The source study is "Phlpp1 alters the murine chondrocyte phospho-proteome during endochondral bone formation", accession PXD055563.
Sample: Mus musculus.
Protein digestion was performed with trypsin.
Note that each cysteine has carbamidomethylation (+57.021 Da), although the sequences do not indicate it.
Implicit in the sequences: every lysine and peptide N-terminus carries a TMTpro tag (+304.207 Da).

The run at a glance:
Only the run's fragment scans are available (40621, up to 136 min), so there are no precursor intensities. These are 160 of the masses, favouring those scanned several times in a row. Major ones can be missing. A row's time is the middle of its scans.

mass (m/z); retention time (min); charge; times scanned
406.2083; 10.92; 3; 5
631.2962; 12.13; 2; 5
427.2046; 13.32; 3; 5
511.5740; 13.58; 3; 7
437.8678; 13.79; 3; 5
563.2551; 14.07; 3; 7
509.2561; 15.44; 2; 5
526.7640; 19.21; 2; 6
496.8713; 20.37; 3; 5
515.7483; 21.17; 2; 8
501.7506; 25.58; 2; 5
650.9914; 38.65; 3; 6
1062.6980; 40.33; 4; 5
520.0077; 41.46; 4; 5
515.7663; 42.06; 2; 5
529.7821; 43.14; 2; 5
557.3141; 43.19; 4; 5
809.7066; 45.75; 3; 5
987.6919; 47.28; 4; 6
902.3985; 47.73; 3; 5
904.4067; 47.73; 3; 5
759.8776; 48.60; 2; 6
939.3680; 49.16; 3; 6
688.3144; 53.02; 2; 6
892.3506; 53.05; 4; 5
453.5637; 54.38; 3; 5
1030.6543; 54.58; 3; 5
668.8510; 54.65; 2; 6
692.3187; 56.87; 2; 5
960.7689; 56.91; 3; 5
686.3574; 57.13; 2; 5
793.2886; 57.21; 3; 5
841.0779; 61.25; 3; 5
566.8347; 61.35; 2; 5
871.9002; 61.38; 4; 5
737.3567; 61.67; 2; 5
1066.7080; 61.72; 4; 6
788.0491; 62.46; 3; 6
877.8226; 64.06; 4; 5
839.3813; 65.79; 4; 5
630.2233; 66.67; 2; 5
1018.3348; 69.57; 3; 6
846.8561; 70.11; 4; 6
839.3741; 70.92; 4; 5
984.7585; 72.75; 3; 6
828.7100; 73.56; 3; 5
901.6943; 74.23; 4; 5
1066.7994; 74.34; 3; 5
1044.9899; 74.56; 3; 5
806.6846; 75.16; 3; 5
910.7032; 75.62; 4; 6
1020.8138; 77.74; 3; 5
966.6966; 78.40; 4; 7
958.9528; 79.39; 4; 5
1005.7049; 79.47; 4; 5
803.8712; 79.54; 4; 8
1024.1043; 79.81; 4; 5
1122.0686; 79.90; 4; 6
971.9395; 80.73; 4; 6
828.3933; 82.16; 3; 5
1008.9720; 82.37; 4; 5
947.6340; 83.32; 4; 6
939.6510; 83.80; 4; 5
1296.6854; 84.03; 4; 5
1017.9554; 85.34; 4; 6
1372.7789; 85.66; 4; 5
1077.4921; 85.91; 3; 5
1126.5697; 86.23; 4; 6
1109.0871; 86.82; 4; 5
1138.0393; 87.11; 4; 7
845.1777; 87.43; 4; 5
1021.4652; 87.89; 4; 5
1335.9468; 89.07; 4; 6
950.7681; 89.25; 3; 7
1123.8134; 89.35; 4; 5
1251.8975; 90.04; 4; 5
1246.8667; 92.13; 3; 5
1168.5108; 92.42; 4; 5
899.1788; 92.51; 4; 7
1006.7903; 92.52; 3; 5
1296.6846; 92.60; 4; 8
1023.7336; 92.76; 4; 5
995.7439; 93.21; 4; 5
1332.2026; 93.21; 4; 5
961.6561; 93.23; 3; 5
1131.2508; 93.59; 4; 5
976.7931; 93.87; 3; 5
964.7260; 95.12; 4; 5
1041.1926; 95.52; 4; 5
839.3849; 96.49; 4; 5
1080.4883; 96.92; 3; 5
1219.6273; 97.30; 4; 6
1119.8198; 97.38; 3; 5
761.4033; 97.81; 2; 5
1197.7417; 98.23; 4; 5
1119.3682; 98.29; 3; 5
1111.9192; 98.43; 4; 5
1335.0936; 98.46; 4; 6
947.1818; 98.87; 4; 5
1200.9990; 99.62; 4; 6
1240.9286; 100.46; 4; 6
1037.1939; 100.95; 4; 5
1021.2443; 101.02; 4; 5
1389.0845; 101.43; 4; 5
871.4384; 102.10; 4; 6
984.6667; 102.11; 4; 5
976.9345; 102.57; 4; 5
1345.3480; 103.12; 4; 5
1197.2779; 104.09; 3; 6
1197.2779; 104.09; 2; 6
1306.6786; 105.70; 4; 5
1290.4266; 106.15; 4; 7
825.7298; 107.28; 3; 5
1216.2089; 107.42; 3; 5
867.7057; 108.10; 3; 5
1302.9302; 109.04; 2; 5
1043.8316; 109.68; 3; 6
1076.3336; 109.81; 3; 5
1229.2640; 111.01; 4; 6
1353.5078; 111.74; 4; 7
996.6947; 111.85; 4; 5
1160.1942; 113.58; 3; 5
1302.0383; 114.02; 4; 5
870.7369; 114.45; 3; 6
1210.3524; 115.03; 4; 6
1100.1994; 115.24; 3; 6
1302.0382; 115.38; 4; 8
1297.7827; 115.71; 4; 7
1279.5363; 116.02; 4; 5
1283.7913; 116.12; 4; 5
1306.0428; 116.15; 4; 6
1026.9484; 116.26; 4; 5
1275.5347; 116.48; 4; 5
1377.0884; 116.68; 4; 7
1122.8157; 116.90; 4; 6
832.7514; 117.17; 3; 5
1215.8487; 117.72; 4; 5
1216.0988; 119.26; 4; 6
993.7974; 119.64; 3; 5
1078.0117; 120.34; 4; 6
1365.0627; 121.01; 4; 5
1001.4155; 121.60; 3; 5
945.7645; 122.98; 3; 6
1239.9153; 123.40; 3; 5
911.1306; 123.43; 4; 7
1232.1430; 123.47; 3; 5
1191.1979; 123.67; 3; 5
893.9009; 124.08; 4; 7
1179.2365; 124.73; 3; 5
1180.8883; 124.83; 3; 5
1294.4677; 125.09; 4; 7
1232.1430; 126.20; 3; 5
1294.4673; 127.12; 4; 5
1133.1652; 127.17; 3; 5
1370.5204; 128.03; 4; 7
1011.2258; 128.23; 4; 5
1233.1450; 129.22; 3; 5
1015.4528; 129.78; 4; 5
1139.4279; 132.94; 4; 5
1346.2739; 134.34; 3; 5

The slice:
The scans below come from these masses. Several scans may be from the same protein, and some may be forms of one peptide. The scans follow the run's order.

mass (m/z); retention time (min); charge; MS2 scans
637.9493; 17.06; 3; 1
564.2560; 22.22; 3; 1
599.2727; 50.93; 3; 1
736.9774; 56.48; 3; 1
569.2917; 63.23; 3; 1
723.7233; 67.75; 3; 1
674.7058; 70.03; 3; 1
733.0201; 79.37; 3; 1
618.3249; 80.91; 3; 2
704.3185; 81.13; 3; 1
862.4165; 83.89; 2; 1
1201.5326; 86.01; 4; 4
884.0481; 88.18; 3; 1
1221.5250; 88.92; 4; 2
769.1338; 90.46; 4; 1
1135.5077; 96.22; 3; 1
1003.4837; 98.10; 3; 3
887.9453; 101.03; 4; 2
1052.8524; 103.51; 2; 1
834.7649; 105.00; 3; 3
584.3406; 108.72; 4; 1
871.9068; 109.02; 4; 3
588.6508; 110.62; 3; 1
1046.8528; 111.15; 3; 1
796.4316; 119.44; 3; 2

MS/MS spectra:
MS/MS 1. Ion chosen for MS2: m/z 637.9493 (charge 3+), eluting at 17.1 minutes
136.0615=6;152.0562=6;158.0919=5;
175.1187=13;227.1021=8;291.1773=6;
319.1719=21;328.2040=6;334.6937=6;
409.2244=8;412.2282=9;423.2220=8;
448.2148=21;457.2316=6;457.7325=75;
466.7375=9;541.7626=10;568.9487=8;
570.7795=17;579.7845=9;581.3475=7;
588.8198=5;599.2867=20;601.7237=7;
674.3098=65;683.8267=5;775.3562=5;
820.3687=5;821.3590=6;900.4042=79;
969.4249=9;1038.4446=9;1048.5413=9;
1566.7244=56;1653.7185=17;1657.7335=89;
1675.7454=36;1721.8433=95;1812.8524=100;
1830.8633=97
Proposed peptide: RHSCS(+79.97)PEPEEGSR
Posterior probability: 99%
Competing matches: none found
Peak annotations:
y1 +R	175.1187
y3 +GS	319.1719
y4 +E	448.2148
y6 +PE	674.3098
y8 +PE	900.4042
b4^2	423.2220
y1-17	158.0919
y9-98	969.4249
b2-17	581.3475
b2-17^2	291.1773
b3-17^2	334.6937
b5-98^2	457.7325
b7-98^2	570.7795
b9-98^2	683.8267
b12-98^2	820.3687

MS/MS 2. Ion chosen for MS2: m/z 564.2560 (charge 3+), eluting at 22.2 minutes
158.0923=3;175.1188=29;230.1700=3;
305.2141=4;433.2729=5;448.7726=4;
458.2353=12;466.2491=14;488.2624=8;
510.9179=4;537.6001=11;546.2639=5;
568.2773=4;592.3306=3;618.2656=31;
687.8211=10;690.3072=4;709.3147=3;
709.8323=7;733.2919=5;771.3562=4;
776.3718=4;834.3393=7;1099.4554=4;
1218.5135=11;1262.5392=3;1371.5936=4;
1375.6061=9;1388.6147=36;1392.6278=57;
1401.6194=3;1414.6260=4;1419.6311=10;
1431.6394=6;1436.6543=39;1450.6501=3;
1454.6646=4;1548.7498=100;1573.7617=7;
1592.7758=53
Proposed peptide: QTS(+79.97)RTDCPADR
Posterior probability: 50%
Competing matches: QT(+79.97)SRTDCPADR (confidence 45%)
Peak annotations, assuming the first:
y1 +R	175.1188
y4 +PAD	458.2353
y5 +C	618.2656
y6 +D	733.2919
y7 +T	834.3393
b1 +Q	433.2729
b9	1401.6194
y1-17	158.0923
b6-98^2	488.2624
b7-98^2	568.2773
b10-98^2	709.8323
whole tag	305.2141

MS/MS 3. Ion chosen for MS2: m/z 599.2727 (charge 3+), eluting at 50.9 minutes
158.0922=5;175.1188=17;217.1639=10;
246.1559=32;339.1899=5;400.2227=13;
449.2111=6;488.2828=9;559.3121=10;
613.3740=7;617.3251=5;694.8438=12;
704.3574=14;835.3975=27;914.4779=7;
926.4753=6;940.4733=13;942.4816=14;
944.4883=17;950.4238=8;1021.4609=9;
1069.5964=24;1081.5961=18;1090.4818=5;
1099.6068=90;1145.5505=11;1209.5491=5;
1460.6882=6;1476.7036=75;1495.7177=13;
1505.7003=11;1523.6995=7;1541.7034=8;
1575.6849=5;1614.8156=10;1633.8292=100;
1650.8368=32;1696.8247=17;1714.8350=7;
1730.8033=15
Proposed peptide: RM(+15.99)S(+79.97)ADMSEIEAR
Posterior probability: 99%
Competing matches: none found
Peak annotations:
y1 +R	175.1188
y2 +A	246.1559
y4 +IE	488.2828
y5 +E	617.3251
y6 +S	704.3574
y7 +M	835.3975
y8 +D	950.4238
y9 +A	1021.4609
y1-17	158.0922
y10-98	1090.4818
b3-98^2	339.1899

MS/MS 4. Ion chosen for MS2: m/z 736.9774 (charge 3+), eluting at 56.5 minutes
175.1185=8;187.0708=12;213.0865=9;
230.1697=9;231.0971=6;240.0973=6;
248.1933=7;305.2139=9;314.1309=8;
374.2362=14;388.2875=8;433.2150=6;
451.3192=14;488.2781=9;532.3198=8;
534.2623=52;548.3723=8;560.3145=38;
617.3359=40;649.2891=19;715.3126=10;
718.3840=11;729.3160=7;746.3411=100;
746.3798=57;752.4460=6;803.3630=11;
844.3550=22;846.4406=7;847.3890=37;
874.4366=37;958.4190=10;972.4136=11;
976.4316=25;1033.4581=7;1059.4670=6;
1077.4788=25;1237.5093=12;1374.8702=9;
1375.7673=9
Proposed peptide: S(+79.97)WGEQCTETPDTNSGR
Posterior probability: 99%
Competing matches: none found
Peak annotations:
y1 +R	175.1185
y4 +NSG	433.2150
y5 +T	534.2623
y6 +D	649.2891
y7 +P	746.3411
y8 +T	847.3890
y9 +E	976.4316
y10 +T	1077.4788
y11 +C	1237.5093
b3 +S(+79.97)WG	715.3126
b4 +E	844.3550
b5 +Q	972.4136
y7-17	729.3160
y9-18	958.4190
y10-18	1059.4670
b2-98	560.3145
b3-98	617.3359
b4-98	746.3798
b5-98	874.4366
internal-GE	187.0708
internal-PD	213.0865
internal-TE	231.0971
whole tag	305.2139

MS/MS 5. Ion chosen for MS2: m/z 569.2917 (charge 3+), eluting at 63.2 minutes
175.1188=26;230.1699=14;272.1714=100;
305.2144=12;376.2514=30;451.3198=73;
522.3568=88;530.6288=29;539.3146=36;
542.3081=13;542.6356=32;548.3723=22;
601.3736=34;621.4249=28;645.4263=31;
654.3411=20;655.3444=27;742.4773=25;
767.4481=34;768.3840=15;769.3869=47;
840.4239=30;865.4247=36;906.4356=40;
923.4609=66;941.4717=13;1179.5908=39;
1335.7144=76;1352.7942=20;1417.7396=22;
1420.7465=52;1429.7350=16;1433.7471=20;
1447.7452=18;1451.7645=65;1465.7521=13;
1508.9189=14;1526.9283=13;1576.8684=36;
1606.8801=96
Proposed peptide: TSFSLSRPSS(+79.97)PR
Posterior probability: 40%
Competing matches: T(+79.97)SFSLSRPSSPR (confidence 20%); TS(+79.97)FSLSRPSSPR (confidence 15%); TSFSLSRPS(+79.97)SPR (confidence 10%)
Peak annotations, assuming the first:
y1 +R	175.1188
y2 +P	272.1714
b7^2	542.3081
b11-98	1433.7471
whole tag	305.2144

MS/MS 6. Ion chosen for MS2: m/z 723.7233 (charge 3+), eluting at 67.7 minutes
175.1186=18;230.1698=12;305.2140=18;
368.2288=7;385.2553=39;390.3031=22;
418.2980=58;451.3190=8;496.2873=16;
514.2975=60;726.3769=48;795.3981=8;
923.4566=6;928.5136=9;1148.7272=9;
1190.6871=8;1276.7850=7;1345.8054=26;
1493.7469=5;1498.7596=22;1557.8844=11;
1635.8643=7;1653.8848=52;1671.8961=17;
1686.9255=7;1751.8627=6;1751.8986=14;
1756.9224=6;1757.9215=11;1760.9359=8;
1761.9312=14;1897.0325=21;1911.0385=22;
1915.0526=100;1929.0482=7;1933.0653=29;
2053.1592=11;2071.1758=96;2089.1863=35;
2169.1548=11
Proposed peptide: LPNSKQS(+79.97)PDEPLR
Posterior probability: 99%
Competing matches: none found
Peak annotations:
y1 +R	175.1186
y3 +PL	385.2553
y4 +E	514.2975
y6 +PD	726.3769
y12	1751.8627
b1 +L	418.2980
b5	1148.7272
b6 +Q	1276.7850
y3-17	368.2288
y4-18	496.2873
y7-98	795.3981
y8-98	923.4566
y12-98	1653.8848
b7-98	1345.8054
b9-98	1557.8844
b10-98	1686.9255
a1	390.3031
precursor	2169.1548
whole tag	305.2140

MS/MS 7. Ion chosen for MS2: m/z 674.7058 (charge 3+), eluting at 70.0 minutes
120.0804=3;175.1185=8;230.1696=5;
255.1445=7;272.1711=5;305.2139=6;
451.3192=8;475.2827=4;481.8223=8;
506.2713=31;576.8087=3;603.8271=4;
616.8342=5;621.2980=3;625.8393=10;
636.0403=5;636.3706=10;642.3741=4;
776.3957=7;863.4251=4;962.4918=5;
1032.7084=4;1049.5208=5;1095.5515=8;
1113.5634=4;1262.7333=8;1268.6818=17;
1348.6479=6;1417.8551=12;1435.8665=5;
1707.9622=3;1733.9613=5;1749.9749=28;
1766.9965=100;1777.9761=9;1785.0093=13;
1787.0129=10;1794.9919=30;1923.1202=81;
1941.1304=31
Proposed peptide: RKS(+79.97)VLEDSFPR
Posterior probability: 90%
Competing matches: none found
Peak annotations:
y1 +R	175.1185
y2 +P	272.1711
y4 +SF	506.2713
y5 +D	621.2980
y7 +LE	863.4251
y8 +V	962.4918
y2-17	255.1445
b3-98^2	481.8223
immonium F	120.0804
whole tag	305.2139

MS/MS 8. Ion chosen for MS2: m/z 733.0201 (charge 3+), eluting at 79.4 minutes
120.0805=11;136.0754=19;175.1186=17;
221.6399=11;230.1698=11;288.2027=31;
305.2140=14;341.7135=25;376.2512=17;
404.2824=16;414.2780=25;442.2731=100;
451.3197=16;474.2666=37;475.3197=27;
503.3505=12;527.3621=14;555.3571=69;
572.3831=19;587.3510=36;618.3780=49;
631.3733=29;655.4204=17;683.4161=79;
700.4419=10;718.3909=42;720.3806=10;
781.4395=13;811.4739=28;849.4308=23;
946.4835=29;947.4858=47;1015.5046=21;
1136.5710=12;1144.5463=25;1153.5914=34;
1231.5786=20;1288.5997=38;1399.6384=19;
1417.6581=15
Proposed peptide: HLQQGSES(+79.97)PMMIGELR
Posterior probability: 95%
Competing matches: none found
Peak annotations:
y1 +R	175.1186
y2 +L	288.2027
y4 +GE	474.2666
y5 +I	587.3510
y6 +M	718.3909
y7 +M	849.4308
y8 +P	946.4835
b1 +H	442.2731
b1^2	221.6399
b2 +L	555.3571
b3 +Q	683.4161
b4 +Q	811.4739
y9-98	1015.5046
y10-98	1144.5463
y11-98	1231.5786
y12-98	1288.5997
b8-98	1153.5914
a1	414.2780
a2	527.3621
a3	655.4204
whole tag	305.2140

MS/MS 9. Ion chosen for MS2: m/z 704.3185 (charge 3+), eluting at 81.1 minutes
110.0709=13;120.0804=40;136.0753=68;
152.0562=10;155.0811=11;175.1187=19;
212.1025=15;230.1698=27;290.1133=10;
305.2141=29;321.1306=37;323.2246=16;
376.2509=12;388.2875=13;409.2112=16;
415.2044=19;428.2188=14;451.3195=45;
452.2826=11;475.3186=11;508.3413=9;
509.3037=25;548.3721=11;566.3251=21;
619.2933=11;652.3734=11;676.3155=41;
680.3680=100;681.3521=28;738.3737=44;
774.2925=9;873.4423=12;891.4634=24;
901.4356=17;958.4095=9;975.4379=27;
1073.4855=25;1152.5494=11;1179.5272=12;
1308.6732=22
Proposed peptide: FGGNPGGFGNQGGFGNS(+79.97)R
Posterior probability: 99%
Competing matches: none found
Peak annotations:
y1 +R	175.1187
y7	774.2925
b1 +F	452.2826
b2 +G	509.3037
b3 +G	566.3251
b4 +N	680.3680
b7 +PGG	891.4634
y4-98	415.2044
y6-98	619.2933
y7-98	676.3155
y10-98	975.4379
y12-98	1179.5272
a4	652.3734
internal-PG	155.0811
internal-NP	212.1025
immonium F	120.0804
whole tag	305.2141

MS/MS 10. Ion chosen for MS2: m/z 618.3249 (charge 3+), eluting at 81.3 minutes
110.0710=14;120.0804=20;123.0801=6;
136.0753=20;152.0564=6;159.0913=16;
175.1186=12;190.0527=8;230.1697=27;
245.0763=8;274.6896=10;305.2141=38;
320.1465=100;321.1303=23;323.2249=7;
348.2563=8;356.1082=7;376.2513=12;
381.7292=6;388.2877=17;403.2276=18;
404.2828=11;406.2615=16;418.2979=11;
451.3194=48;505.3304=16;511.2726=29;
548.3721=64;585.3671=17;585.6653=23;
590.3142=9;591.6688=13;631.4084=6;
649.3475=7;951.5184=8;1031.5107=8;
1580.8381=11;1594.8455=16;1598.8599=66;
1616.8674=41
Proposed peptide: TQDRFS(+79.97)WPK
Posterior probability: 99%
Competing matches: none found
Peak annotations:
y1 +K	451.3194
y2 +P	548.3721
y2^2	274.6896
b1 +T	406.2615
b3 +QD	649.3475
b4^2 +R	403.2276
b6-98^2	511.2726
precursor-98^3	585.6653
immonium F	120.0804
immonium W	159.0913
whole tag	305.2141

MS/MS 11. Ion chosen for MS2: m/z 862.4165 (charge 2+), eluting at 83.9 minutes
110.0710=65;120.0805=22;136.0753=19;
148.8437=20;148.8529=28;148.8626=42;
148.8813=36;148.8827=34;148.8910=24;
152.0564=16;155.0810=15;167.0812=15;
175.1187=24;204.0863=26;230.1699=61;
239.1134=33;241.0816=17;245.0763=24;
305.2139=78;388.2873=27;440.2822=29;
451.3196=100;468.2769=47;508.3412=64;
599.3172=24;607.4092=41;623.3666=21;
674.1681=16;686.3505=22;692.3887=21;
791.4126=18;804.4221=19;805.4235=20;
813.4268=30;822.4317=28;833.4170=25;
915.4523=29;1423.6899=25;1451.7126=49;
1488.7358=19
Proposed peptide: YMSFTS(+79.97)GDK
Posterior probability: 95%
Competing matches: none found
Peak annotations:
y1 +K	451.3196
y3 +GD	623.3666
b1 +Y	468.2769
b2 +M	599.3172
b3 +S	686.3505
b4 +F	833.4170
y4-98	692.3887
a1	440.2822
a4	805.4235
precursor-98^2	813.4268
immonium F	120.0805
immonium Y	136.0753
whole tag	305.2139

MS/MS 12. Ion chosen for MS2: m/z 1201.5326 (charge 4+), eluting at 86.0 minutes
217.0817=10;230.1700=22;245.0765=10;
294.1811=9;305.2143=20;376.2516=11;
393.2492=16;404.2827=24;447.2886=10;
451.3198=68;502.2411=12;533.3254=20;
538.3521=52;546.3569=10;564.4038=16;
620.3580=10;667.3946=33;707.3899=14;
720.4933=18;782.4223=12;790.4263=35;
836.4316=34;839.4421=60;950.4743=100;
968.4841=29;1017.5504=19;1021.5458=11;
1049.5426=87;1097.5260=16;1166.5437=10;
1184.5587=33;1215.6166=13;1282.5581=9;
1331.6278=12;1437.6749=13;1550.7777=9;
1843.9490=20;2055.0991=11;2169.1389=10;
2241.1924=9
Proposed peptide: VESSENVPS(+79.97)PTHPPVVINAADDDEDDDDQFSEEGDESK
Posterior probability: 95%
Competing matches: none found
Peak annotations:
y1 +K	451.3198
y2 +S	538.3521
y3 +E	667.3946
y4 +D	782.4223
y5 +G	839.4421
y6 +E	968.4841
y7 +E	1097.5260
y8 +S	1184.5587
y9 +F	1331.6278
b1 +V	404.2827
b2 +E	533.3254
b3 +S	620.3580
b4 +S	707.3899
b5 +E	836.4316
b6 +N	950.4743
b7 +V	1049.5426
y8-18	1166.5437
b9-98	1215.6166
b12-98	1550.7777
b15-98	1843.9490
b19-98	2241.1924
a7	1021.5458
internal-ES	217.0817
internal-DE	245.0765
internal-PPV	294.1811
internal-PPVV	393.2492
whole tag	305.2143

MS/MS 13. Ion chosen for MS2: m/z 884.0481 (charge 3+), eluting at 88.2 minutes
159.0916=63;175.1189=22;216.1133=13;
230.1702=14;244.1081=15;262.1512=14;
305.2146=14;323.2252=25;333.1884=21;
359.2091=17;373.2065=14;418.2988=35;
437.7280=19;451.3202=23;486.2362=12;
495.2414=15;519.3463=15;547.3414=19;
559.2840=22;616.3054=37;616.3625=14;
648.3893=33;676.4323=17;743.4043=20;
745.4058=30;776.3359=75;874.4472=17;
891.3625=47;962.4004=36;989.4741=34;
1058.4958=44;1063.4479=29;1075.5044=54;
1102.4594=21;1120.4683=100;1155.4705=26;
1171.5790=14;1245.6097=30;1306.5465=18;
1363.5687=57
Proposed peptide: LES(+79.97)EEDSIGWGTADCGPEASR
Posterior probability: 99%
Competing matches: none found
Peak annotations:
y1 +R	175.1189
y2 +S	262.1512
y3 +A	333.1884
y5 +PE	559.2840
y6 +G	616.3054
y7 +C	776.3359
y8 +D	891.3625
y9 +A	962.4004
y10 +T	1063.4479
y11 +G	1120.4683
y12 +W	1306.5465
y13 +G	1363.5687
b1 +L	418.2988
b2 +E	547.3414
y11-18	1102.4594
b3-98	616.3625
b4-98	745.4058
b5-98	874.4472
b6-98	989.4741
a2	519.3463
internal-GW-28	216.1133
internal-GW	244.1081
immonium W	159.0916
whole tag	305.2146

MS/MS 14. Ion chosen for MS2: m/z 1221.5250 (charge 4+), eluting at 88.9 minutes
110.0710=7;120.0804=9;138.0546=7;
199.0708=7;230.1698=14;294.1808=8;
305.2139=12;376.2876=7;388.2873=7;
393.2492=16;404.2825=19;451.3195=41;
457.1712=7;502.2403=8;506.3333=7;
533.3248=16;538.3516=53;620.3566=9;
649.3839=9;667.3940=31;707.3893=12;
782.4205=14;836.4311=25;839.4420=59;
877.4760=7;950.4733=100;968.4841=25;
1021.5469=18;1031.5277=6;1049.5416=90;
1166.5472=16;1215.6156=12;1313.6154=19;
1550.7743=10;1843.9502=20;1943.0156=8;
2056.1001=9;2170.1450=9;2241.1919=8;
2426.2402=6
Compared with scan 12, this peptide measures about 79.97 Da heavier. Shared peaks include scan 12's b6, b7, y1, y2, y3, y4, y5 and y6.
Proposed peptide: VESSENVPS(+79.97)PTHPPVVINAADDDEDDDDQFS(+79.97)EEGDESK
Posterior probability: 95%
Competing matches: none found
Peak annotations:
y1 +K	451.3195
y2 +S	538.3516
y3 +E	667.3940
y4 +D	782.4205
y5 +G	839.4420
y6 +E	968.4841
b1 +V	404.2825
b2 +E	533.3248
b3 +S	620.3566
b4 +S	707.3893
b5 +E	836.4311
b6 +N	950.4733
b7 +V	1049.5416
y3-18	649.3839
y8-98	1166.5472
b7-18	1031.5277
b9-98	1215.6156
b12-98	1550.7743
b15-98	1843.9502
b16-98	1943.0156
b17-98	2056.1001
b18-98	2170.1450
b19-98	2241.1919
a1	376.2876
a7	1021.5469
internal-PPV	294.1808
internal-PPVV	393.2492
internal-PPVVI	506.3333
immonium H	110.0710
immonium F	120.0804
whole tag	305.2139

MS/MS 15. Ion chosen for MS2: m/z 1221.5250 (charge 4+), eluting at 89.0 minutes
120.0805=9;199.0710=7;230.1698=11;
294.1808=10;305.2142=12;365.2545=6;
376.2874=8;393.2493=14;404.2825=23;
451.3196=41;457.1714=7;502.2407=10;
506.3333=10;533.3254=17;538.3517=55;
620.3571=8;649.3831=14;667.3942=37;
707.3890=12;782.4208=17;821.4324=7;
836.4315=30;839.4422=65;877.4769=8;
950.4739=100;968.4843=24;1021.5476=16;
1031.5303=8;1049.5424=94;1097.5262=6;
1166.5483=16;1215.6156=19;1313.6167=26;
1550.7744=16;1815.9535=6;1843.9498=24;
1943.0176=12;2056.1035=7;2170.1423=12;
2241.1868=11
The same precursor as scan 14 and at about the same time. Recurring here: that scan's b6, b7, y1, y2, y3, y4, y5 and y6.
Proposed peptide: VESSENVPS(+79.97)PTHPPVVINAADDDEDDDDQFS(+79.97)EEGDESK
Posterior probability: 95%
Competing matches: VESSENVPSPT(+79.97)HPPVVINAADDDEDDDDQFS(+79.97)EEGDESK (confidence 5%)
Peak annotations, assuming the first:
y1 +K	451.3196
y2 +S	538.3517
y3 +E	667.3942
y4 +D	782.4208
y5 +G	839.4422
y6 +E	968.4843
y7 +E	1097.5262
b1 +V	404.2825
b2 +E	533.3254
b3 +S	620.3571
b4 +S	707.3890
b5 +E	836.4315
b6 +N	950.4739
b7 +V	1049.5424
y3-18	649.3831
y5-18	821.4324
y8-98	1166.5483
b7-18	1031.5303
b9-98	1215.6156
b12-98	1550.7744
b15-98	1843.9498
b16-98	1943.0176
b17-98	2056.1035
b18-98	2170.1423
b19-98	2241.1868
a1	376.2874
a7	1021.5476
internal-PPV	294.1808
internal-PPVV	393.2493
internal-PPVVI	506.3333
immonium F	120.0805
whole tag	305.2142

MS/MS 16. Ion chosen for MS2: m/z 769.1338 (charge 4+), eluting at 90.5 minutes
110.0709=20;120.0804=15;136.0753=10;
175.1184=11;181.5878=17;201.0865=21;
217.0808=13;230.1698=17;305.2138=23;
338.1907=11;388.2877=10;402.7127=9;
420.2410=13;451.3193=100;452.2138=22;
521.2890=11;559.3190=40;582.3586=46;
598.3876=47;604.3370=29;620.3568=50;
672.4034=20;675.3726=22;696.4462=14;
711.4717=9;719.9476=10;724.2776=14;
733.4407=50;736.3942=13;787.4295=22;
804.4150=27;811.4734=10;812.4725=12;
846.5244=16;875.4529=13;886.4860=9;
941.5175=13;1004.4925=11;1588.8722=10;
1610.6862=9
Proposed peptide: NGQAEAEEATEQTHIS(+79.97)PNAIFK
Posterior probability: 75%
Competing matches: NGQAEAEEATEQT(+79.97)HISPNAIFK (confidence 5%); NGQAEAEEAT(+79.97)EQTHISPNAIFK (confidence 5%)
Peak annotations, assuming the first:
y1 +K	451.3193
y2 +F	598.3876
y3 +I	711.4717
b3 +NGQ	604.3370
b4 +A	675.3726
b5 +E	804.4150
b6 +A	875.4529
b7 +E	1004.4925
y13-98^2	886.4860
immonium H	110.0709
immonium F	120.0804
whole tag	305.2138

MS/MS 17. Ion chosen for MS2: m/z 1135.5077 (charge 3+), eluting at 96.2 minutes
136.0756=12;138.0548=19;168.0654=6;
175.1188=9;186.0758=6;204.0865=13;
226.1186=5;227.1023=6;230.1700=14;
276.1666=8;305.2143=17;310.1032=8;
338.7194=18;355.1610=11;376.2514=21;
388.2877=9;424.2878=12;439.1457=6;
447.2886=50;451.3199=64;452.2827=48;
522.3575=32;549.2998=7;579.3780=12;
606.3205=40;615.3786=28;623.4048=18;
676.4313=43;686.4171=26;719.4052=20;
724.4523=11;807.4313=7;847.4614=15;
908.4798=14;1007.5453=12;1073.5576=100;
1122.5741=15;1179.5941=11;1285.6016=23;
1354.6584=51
Proposed peptide: FPSGNTVDGYSSSDSFPS(+79.97)DPEQIGSSVTR
Posterior probability: 85%
Competing matches: none found
Peak annotations:
y1 +R	175.1188
y2 +T	276.1666
y5 +SSV	549.2998
y6 +G	606.3205
y7 +I	719.4052
y8 +Q	847.4614
y10 +PE	1073.5576
b1 +F	452.2827
b5	807.4313
b6 +T	908.4798
b7 +V	1007.5453
b8 +D	1122.5741
b9 +G	1179.5941
y13-98	1354.6584
a1	424.2878
internal-PE	227.1023
internal-PEQ	355.1610
immonium Y	136.0756
whole tag	305.2143

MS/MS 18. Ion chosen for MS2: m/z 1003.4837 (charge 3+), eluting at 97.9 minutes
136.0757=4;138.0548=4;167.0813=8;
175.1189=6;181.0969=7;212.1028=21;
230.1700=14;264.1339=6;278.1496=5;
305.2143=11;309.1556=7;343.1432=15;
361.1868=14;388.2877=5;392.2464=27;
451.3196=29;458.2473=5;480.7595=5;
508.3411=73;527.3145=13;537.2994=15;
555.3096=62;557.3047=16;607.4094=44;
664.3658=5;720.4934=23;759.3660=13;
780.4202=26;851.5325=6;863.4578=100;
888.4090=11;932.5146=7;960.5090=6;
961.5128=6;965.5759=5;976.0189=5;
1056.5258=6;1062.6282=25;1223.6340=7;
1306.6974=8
Proposed peptide: SYPQT(+79.97)PPPS(+79.97)PSVDEPNMLVGK
Posterior probability: 85%
Competing matches: SYPQT(+79.97)PPPSPS(+79.97)VDEPNMLVGK (confidence 15%)
Peak annotations, assuming the first:
y1 +K	451.3196
y2 +G	508.3411
y3 +V	607.4094
y4 +L	720.4934
y5 +M	851.5325
y6 +N	965.5759
y7 +P	1062.6282
y9 +DE	1306.6974
b1 +S	392.2464
b2 +Y	555.3096
b4 +PQ	780.4202
b2-18	537.2994
b5-98	863.4578
b6-98	960.5090
a2	527.3145
internal-PN	212.1028
internal-PNM	343.1432
immonium Y	136.0757
whole tag	305.2143
b6-98 iso1	961.5128

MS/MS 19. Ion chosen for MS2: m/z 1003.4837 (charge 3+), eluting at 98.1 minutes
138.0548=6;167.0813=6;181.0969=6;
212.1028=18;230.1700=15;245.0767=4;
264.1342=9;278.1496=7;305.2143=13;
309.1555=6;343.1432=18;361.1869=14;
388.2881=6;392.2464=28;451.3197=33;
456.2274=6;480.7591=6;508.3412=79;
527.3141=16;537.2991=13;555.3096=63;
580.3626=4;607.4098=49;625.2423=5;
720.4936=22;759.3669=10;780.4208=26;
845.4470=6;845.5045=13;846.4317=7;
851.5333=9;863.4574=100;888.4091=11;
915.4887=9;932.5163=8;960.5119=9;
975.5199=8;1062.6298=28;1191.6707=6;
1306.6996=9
Same precursor as scan 18 and at about the same time. Recurring here: that scan's b4, y1, y2, y3, y4, y5, y7 and y9.
Proposed peptide: SYPQT(+79.97)PPPS(+79.97)PSVDEPNMLVGK
Posterior probability: 85%
Competing matches: SYPQT(+79.97)PPPSPS(+79.97)VDEPNMLVGK (confidence 15%)
Peak annotations, assuming the first:
y1 +K	451.3197
y2 +G	508.3412
y3 +V	607.4098
y4 +L	720.4936
y5 +M	851.5333
y7 +PN	1062.6298
y8 +E	1191.6707
y9 +D	1306.6996
b1 +S	392.2464
b2 +Y	555.3096
b4 +PQ	780.4208
y16-98^2	975.5199
b2-18	537.2991
b5-98	863.4574
b6-98	960.5119
a2	527.3141
internal-PN	212.1028
internal-DE	245.0767
internal-PNM	343.1432
internal-PNML	456.2274
whole tag	305.2143

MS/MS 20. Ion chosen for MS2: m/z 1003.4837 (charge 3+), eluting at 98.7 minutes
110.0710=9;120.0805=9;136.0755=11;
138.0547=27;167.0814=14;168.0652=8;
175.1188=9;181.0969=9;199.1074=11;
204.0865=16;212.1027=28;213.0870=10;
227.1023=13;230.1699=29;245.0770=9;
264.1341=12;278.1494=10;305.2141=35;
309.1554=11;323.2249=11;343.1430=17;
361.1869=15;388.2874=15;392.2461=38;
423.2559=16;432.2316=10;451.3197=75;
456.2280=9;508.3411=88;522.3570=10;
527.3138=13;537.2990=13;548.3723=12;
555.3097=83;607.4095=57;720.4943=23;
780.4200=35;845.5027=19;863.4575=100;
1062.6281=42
Same precursor as scan 18. Recurring here: that scan's b1, b2, b4, y1, y2, y3, y4 and y7.
Proposed peptide: SYPQT(+79.97)PPPS(+79.97)PSVDEPNMLVGK
Posterior probability: 70%
Competing matches: SYPQT(+79.97)PPPSPS(+79.97)VDEPNMLVGK (confidence 15%)
Peak annotations, assuming the first:
y1 +K	451.3197
y2 +G	508.3411
y3 +V	607.4095
y4 +L	720.4943
y7 +PNM	1062.6281
b1 +S	392.2461
b2 +Y	555.3097
b4 +PQ	780.4200
b2-18	537.2990
b5-98	863.4575
a2	527.3138
internal-EP-28	199.1074
internal-PN	212.1027
internal-EP	227.1023
internal-DE	245.0770
internal-PNM	343.1430
internal-PNML	456.2280
immonium Y	136.0755
whole tag	305.2141

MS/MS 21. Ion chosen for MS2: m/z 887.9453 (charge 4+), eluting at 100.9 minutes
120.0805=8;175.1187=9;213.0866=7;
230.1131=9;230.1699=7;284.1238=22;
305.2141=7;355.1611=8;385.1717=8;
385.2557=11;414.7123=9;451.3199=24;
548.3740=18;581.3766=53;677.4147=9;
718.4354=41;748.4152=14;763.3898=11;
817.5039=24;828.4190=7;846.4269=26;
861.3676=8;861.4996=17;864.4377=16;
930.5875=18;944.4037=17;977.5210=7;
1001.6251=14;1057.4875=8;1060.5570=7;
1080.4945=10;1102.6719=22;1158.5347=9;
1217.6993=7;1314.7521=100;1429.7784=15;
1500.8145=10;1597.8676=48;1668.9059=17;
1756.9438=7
Proposed peptide: SS(+79.97)SSQTLTQFDSNIAPADPDTAIVHPVPIR
Posterior probability: 30%
Competing matches: S(+79.97)SSSQTLTQFDSNIAPADPDTAIVHPVPIR (confidence 30%); SSS(+79.97)SQTLTQFDSNIAPADPDTAIVHPVPIR (confidence 25%); SSSS(+79.97)QTLTQFDSNIAPADPDTAIVHPVPIR (confidence 10%)
Peak annotations, assuming the first:
y1 +R	175.1187
y3 +PI	385.2557
y5 +PV	581.3766
y6 +H	718.4354
y7 +V	817.5039
y8 +I	930.5875
y9 +A	1001.6251
y10 +T	1102.6719
y11 +D	1217.6993
y12 +P	1314.7521
y13 +D	1429.7784
y14 +A	1500.8145
y15 +P	1597.8676
y16 +A	1668.9059
b5	861.3676
b5-98	763.3898
b6-98	864.4377
b6-18	944.4037
b7-98	977.5210
b7-18	1057.4875
b8-18	1158.5347
internal-DP	213.0866
internal-QT	230.1131
internal-PAD	284.1238
internal-APAD	355.1611
internal-PDTA	385.1717
immonium F	120.0805
whole tag	305.2141

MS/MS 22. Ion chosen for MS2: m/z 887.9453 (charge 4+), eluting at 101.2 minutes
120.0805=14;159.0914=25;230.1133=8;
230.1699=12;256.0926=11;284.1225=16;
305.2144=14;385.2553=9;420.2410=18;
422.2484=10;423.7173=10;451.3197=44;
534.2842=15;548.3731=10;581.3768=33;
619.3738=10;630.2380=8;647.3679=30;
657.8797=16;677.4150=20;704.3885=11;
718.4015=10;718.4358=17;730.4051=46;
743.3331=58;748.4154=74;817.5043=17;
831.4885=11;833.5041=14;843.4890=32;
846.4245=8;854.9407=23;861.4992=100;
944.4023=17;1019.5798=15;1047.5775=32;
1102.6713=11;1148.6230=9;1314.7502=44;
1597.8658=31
Proposed peptide: SS(+79.97)SSQTLTQFDSNIAPADPDTAIVHPVPIR
Posterior probability: 20%
Competing matches: SSS(+79.97)SQTLTQFDSNIAPADPDTAIVHPVPIR (confidence 15%); SSSS(+79.97)QTLTQFDSNIAPADPDTAIVHPVPIR (confidence 15%); S(+79.97)SSSQTLTQFDSNIAPADPDTAIVHPVPIR (confidence 10%)
Peak annotations, assuming the first:
y3 +PIR	385.2553
y5 +PV	581.3768
y6 +H	718.4358
y7 +V	817.5043
y10 +TAI	1102.6713
y12 +PD	1314.7502
y12^2	657.8797
y15 +PAD	1597.8658
b6-18	944.4023
internal-PAD	284.1225
immonium F	120.0805
whole tag	305.2144

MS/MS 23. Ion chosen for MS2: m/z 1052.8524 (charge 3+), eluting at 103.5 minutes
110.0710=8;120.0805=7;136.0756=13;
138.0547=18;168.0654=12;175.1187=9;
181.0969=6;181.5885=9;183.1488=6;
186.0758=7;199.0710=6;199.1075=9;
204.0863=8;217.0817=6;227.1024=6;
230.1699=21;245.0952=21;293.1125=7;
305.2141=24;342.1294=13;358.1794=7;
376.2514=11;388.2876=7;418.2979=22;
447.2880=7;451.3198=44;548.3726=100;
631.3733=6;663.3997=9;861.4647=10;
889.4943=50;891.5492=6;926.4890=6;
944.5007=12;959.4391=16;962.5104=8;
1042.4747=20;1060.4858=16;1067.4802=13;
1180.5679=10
Proposed peptide: LSS(+79.97)TADTPM(+15.99)LAGVSEYELPEDPK at M+2
Posterior probability: 40%
Competing matches: LS(+79.97)STADTPM(+15.99)LAGVSEYELPEDPK at M+2 (confidence 25%); LSST(+79.97)ADTPM(+15.99)LAGVSEYELPEDPK at M+2 (confidence 25%)
Peak annotations, assuming the first:
y1 +K	451.3198
y2 +P	548.3726
y3 +D	663.3997
y5 +PE	889.4943
b1 +L	418.2979
b6	959.4391
b7 +T	1060.4858
b6-98	861.4647
b7-98	962.5104
b7-18	1042.4747
internal-TP-18	181.0969
internal-DT-18	199.0710
internal-TP	199.1075
internal-DT	217.0817
internal-PE	227.1024
internal-PM(+15.99)	245.0952
internal-EY	293.1125
internal-PED	342.1294
internal-PM(+15.99)L	358.1794
immonium Y	136.0756
whole tag	305.2141

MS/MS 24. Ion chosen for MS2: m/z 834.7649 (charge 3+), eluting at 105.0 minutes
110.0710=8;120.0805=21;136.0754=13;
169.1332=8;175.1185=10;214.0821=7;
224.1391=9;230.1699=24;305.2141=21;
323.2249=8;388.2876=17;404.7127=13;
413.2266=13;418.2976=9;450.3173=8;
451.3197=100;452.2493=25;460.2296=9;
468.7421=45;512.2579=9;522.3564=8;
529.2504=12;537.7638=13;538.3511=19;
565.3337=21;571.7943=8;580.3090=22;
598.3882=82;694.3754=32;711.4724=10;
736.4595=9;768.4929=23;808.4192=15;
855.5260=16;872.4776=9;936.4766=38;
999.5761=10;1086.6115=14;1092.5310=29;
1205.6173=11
Proposed peptide: M(+15.99)LENQSS(+79.97)LLSGSSGIFK
Posterior probability: 90%
Competing matches: M(+15.99)LENQS(+79.97)SLLSGSSGIFK (confidence 5%)
Peak annotations, assuming the first:
y1 +K	451.3197
y2 +F	598.3882
y3 +I	711.4724
y4 +G	768.4929
y5 +S	855.5260
y7 +GS	999.5761
y8 +S	1086.6115
b1 +M(+15.99)	452.2493
b2 +L	565.3337
b3 +E	694.3754
b4 +N	808.4192
b5 +Q	936.4766
b5-64	872.4776
b7-98	1092.5310
b8-98	1205.6173
immonium F	120.0805
whole tag	305.2141

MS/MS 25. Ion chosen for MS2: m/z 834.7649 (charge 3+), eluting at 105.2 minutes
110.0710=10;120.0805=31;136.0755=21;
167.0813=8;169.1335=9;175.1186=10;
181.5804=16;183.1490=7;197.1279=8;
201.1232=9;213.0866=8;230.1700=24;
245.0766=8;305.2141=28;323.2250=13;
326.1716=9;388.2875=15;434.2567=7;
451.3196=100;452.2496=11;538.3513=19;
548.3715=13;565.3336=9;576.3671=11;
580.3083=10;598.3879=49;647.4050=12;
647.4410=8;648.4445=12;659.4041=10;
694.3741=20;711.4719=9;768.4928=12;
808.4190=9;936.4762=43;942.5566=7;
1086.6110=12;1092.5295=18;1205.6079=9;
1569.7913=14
The same precursor as scan 24 and at about the same time. The peaks in common include that scan's b3, b4, b5, y1, y2, y3, y4 and y8.
Proposed peptide: M(+15.99)LENQSS(+79.97)LLSGSSGIFK
Posterior probability: 60%
Competing matches: M(+15.99)LENQS(+79.97)SLLSGSSGIFK (confidence 35%)
Peak annotations, assuming the first:
y1 +K	451.3196
y2 +F	598.3879
y3 +I	711.4719
y4 +G	768.4928
y6 +SS	942.5566
y8 +SG	1086.6110
b1 +M(+15.99)	452.2496
b2 +L	565.3336
b3 +E	694.3741
b4 +N	808.4190
b5 +Q	936.4762
b7-98	1092.5295
b8-98	1205.6079
internal-LS	201.1232
immonium F	120.0805
whole tag	305.2141

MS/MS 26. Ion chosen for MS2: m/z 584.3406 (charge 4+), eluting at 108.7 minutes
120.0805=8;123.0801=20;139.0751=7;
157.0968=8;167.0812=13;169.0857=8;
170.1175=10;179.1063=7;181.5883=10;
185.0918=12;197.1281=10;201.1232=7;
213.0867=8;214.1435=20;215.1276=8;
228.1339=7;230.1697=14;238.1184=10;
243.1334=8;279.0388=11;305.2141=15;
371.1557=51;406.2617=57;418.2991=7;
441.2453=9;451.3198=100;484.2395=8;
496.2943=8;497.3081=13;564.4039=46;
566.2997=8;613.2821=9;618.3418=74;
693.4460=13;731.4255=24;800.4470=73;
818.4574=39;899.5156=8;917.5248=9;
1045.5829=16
Proposed peptide: TPDLSVQLPSADLELK
Posterior probability: 99%
Competing matches: none found
Peak annotations:
y1 +K	451.3198
y2 +L	564.4039
y3 +E	693.4460
b1 +T	406.2617
b3 +PD	618.3418
b4 +L	731.4255
b5 +S	818.4574
b6 +V	917.5248
b7 +Q	1045.5829
b5-18	800.4470
b6-18	899.5156
internal-PS-28	157.0968
internal-PS-18	167.0812
internal-PS	185.0918
internal-LS	201.1232
internal-PD	213.0867
internal-VQ	228.1339
internal-LE	243.1334
internal-PSAD	371.1557
internal-PSADL	484.2395
internal-PSADLE	613.2821
whole tag	305.2141

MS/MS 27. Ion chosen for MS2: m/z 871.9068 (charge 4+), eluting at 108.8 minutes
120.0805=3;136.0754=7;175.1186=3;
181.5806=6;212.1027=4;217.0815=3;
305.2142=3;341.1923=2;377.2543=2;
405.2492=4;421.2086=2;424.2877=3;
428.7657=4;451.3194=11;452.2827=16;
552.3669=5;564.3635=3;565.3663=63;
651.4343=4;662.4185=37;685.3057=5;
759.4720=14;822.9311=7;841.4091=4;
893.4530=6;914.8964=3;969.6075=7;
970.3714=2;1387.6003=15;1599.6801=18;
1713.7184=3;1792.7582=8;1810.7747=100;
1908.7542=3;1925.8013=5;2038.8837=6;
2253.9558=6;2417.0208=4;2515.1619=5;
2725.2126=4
Proposed peptide: FLPPPLYSEIDPNPDQSSEDRPSCPS(+79.97)R
Posterior probability: 65%
Competing matches: FLPPPLYSEIDPNPDQSSEDRPS(+79.97)CPSR (confidence 30%)
Peak annotations, assuming the first:
y1 +R	175.1186
y16	1908.7542
b1 +F	452.2827
b2 +L	565.3663
b3 +P	662.4185
b4 +P	759.4720
b6 +PL	969.6075
y3-98	341.1923
y6-98	685.3057
y7-98	841.4091
y7-98^2	421.2086
y12-98	1387.6003
y14-98	1599.6801
y15-98	1713.7184
y16-98	1810.7747
y17-98	1925.8013
y18-98	2038.8837
y24-98	2725.2126
a1	424.2877
internal-PN	212.1027
internal-SE	217.0815
internal-LPPP	405.2492
immonium F	120.0805
immonium Y	136.0754
whole tag	305.2142

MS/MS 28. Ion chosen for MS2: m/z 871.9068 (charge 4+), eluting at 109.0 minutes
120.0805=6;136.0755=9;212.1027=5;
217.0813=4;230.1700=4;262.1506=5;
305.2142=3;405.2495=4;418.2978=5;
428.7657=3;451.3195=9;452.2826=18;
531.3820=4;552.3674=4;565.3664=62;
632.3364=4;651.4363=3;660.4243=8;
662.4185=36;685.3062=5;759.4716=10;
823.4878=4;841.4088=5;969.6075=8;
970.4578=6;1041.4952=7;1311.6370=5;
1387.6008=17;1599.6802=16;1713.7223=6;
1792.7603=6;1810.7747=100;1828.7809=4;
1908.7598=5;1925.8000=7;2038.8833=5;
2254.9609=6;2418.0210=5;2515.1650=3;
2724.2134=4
Proposed peptide: FLPPPLYSEIDPNPDQSSEDRPS(+79.97)CPSR
Posterior probability: 80%
Competing matches: FLPPPLYSEIDPNPDQSSEDRPSCPS(+79.97)R (confidence 15%)
Peak annotations, assuming the first:
y2 +SR	262.1506
y16	1908.7598
b1 +F	452.2826
b2 +L	565.3664
b3 +P	662.4185
b4 +P	759.4716
b6 +PL	969.6075
y6-98	685.3062
y7-98	841.4088
y12-98	1387.6008
y14-98	1599.6802
y15-98	1713.7223
y16-98	1810.7747
y17-98	1925.8000
y18-98	2038.8833
y20-98	2254.9609
y21-98	2418.0210
internal-PN	212.1027
internal-SE	217.0813
internal-LPPP	405.2495
immonium F	120.0805
immonium Y	136.0755
whole tag	305.2142

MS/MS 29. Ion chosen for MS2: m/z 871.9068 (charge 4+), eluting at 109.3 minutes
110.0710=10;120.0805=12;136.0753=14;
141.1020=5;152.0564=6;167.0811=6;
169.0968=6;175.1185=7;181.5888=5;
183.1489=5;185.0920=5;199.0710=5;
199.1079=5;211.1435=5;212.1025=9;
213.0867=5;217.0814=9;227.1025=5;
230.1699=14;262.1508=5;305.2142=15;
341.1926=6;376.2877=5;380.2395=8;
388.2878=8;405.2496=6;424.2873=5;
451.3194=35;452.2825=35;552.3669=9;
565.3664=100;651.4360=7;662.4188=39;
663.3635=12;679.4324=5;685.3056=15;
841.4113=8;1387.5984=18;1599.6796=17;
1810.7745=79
Proposed peptide: FLPPPLYSEIDPNPDQSSEDRPSCPS(+79.97)R
Posterior probability: 50%
Competing matches: FLPPPLYSEIDPNPDQSSEDRPS(+79.97)CPSR (confidence 40%)
Peak annotations, assuming the first:
y1 +R	175.1185
b1 +F	452.2825
b2 +L	565.3664
b3 +P	662.4188
y3-98	341.1926
y6-98	685.3056
y7-98	841.4113
y12-98	1387.5984
y14-98	1599.6796
y16-98	1810.7745
a1	424.2873
internal-PS-18	167.0811
internal-LP-28	183.1489
internal-PS	185.0920
internal-SE-18	199.0710
internal-LP	211.1435
internal-PN	212.1025
internal-DP	213.0867
internal-SE	217.0814
internal-LPPP	405.2496
immonium F	120.0805
immonium Y	136.0753
whole tag	305.2142

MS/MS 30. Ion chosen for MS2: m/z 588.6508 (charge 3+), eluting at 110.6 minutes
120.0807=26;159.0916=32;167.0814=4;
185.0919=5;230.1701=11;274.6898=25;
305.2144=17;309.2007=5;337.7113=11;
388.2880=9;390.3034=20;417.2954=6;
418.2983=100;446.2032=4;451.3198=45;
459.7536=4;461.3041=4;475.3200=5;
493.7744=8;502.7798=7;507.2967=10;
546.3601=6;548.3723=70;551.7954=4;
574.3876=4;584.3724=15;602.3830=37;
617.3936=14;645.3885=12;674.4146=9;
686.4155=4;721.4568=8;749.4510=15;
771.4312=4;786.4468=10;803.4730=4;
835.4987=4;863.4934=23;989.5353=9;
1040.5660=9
Proposed peptide: LPSFNWS(+79.97)PK
Posterior probability: 99%
Competing matches: none found
Peak annotations:
y1 +K	451.3198
y2 +P	548.3723
y2^2	274.6898
b1 +L	418.2983
b3 +PS	602.3830
b4 +F	749.4510
b5 +N	863.4934
y3-98	617.3936
y3-98^2	309.2007
y4-98	803.4730
b3-18	584.3724
a1	390.3034
a3	574.3876
a4	721.4568
a5	835.4987
internal-PS-18	167.0814
internal-PS	185.0919
internal-PSFN	446.2032
immonium F	120.0807
immonium W	159.0916
whole tag	305.2144

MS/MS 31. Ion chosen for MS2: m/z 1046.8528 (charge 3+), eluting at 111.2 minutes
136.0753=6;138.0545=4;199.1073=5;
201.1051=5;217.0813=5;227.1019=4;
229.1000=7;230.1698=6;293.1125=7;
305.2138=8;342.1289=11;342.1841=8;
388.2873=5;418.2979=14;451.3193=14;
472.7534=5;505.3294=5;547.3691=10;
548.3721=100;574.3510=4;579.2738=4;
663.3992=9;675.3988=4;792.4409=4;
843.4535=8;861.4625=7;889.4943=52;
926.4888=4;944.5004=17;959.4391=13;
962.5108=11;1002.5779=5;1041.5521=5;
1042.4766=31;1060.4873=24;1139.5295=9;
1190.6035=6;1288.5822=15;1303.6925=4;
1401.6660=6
Proposed peptide: LSS(+79.97)TADTPMLAGVSEYELPEDPK
Posterior probability: 60%
Competing matches: LSST(+79.97)ADTPMLAGVSEYELPEDPK (confidence 35%)
Peak annotations, assuming the first:
y1 +K	451.3193
y2 +P	548.3721
y3 +D	663.3992
y4 +E	792.4409
y5 +P	889.4943
y6 +L	1002.5779
b1 +L	418.2979
b2 +S	505.3294
b6	959.4391
b7 +T	1060.4873
b9 +PM	1288.5822
b10 +L	1401.6660
b3-98	574.3510
b4-98	675.3988
b6-98	861.4625
b7-98	962.5108
b7-18	1042.4766
b8-18	1139.5295
b9-98	1190.6035
b10-98	1303.6925
internal-TP	199.1073
internal-PM-28	201.1051
internal-DT	217.0813
internal-PE	227.1019
internal-PM	229.1000
internal-EY	293.1125
internal-PED	342.1289
internal-PML	342.1841
immonium Y	136.0753
whole tag	305.2138

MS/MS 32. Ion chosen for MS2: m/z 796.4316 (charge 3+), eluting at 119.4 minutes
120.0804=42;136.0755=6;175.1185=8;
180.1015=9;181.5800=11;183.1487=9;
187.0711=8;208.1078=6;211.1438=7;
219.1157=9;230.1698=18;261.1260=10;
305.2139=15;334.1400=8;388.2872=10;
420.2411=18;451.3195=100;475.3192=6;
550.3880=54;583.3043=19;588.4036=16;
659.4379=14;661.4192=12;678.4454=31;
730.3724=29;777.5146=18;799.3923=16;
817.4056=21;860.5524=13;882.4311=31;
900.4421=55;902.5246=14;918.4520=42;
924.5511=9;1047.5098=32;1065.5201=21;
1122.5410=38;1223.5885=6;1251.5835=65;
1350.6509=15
Proposed peptide: DYFSTFGEVLM(+15.99)VQVK
Posterior probability: 99%
Competing matches: none found
Peak annotations:
y1 +K	451.3195
y2 +V	550.3880
y3 +Q	678.4454
y4 +V	777.5146
y5 +M(+15.99)	924.5511
b1 +D	420.2411
b2 +Y	583.3043
b3 +F	730.3724
b4 +S	817.4056
b5 +T	918.4520
b6 +F	1065.5201
b7 +G	1122.5410
b8 +E	1251.5835
b9 +V	1350.6509
y3-17	661.4192
y5-64	860.5524
b4-18	799.3923
b5-18	900.4421
b6-18	1047.5098
a8	1223.5885
internal-GE	187.0711
internal-LM(+15.99)	261.1260
internal-FGE	334.1400
immonium F	120.0804
immonium Y	136.0755
whole tag	305.2139

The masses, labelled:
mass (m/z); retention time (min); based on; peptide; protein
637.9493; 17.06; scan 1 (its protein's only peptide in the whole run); RHSCS(+79.97)PEPEEGSR; Cul9 (rests on one peptide)
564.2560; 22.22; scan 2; QTS(+79.97)RTDCPADR (site uncertain); Map3k4
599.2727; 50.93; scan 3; RM(+15.99)S(+79.97)ADMSEIEAR; Map3k7
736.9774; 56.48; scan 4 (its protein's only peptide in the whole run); S(+79.97)WGEQCTETPDTNSGR; Itpkb (rests on one peptide)
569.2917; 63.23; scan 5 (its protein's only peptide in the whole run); TSFSLSRPSS(+79.97)PR (site uncertain); Rexo1 (rests on one peptide)
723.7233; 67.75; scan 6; LPNSKQS(+79.97)PDEPLR; Tardbp
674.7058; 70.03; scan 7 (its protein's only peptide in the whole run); RKS(+79.97)VLEDSFPR; Ifnar2 (rests on one peptide)
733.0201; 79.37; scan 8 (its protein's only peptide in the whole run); HLQQGSES(+79.97)PMMIGELR; Usp24 (rests on one peptide)
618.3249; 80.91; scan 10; TQDRFS(+79.97)WPK; Ahnak2
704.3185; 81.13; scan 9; FGGNPGGFGNQGGFGNS(+79.97)R; Tardbp
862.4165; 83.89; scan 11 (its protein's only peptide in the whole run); YMSFTS(+79.97)GDK; Pak3 (rests on one peptide)
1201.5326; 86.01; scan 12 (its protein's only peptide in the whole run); VESSENVPS(+79.97)PTHPPVVINAADDDEDDDDQFSEEGDESK; Zc3h11a (rests on one peptide)
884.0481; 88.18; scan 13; LES(+79.97)EEDSIGWGTADCGPEASR; Map3k4
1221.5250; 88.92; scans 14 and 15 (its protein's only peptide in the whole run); VESSENVPS(+79.97)PTHPPVVINAADDDEDDDDQFS(+79.97)EEGDESK; Zc3h11a (rests on one peptide)
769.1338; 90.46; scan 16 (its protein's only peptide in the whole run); NGQAEAEEATEQTHIS(+79.97)PNAIFK (site uncertain); Sox9 (rests on one peptide)
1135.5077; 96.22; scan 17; FPSGNTVDGYSSSDSFPS(+79.97)DPEQIGSSVTR; Reps1
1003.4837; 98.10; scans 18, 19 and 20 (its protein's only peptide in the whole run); SYPQT(+79.97)PPPS(+79.97)PSVDEPNMLVGK (site uncertain); Vps13d (rests on one peptide)
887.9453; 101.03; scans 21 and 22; SS(+79.97)SSQTLTQFDSNIAPADPDTAIVHPVPIR (site uncertain); Reps1
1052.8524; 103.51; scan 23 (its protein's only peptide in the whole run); LSS(+79.97)TADTPM(+15.99)LAGVSEYELPEDPK at M+2 (site uncertain); Fgfr2 (rests on one peptide)
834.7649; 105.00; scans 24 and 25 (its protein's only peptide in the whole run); M(+15.99)LENQSS(+79.97)LLSGSSGIFK (site uncertain); Slc16a10 (rests on one peptide)
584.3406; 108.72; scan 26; TPDLSVQLPSADLELK; Ahnak2
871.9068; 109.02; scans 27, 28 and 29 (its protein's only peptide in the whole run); FLPPPLYSEIDPNPDQSSEDRPS(+79.97)CPSR (site uncertain); Arrdc3 (rests on one peptide)
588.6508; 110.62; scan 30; LPSFNWS(+79.97)PK; Ahnak2
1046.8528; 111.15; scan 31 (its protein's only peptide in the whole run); LSS(+79.97)TADTPMLAGVSEYELPEDPK (site uncertain); Fgfr2 (rests on one peptide)
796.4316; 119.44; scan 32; DYFSTFGEVLM(+15.99)VQVK; Tardbp

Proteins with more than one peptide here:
- Scans 2 and 13: 2 peptides of Mitogen-activated protein kinase kinase kinase 4 (Map3k4, O08648). These scans cover residues 205-215 and 490-510 of its 1597 residues.
- Scans 6, 9 and 32: 3 peptides of TAR DNA-binding protein 43 (Tardbp, Q921F2). These scans cover residues 122-136, 177-189 and 276-293 of its 414 residues.
- Scans 10, 26 and 30: 3 peptides of AHNAK nucleoprotein 2 (Ahnak2, A0A7N9VR94). These scans cover residues 247-255, 540-555 and 2700-2708 of its 3501 residues.
- Scans 17 and 21: 2 peptides of RalBP1-associated Eps domain-containing protein 1 (Reps1, O54916). These scans cover residues 428-457 and 503-531 of its 795 residues. Scan 22 may belong here too.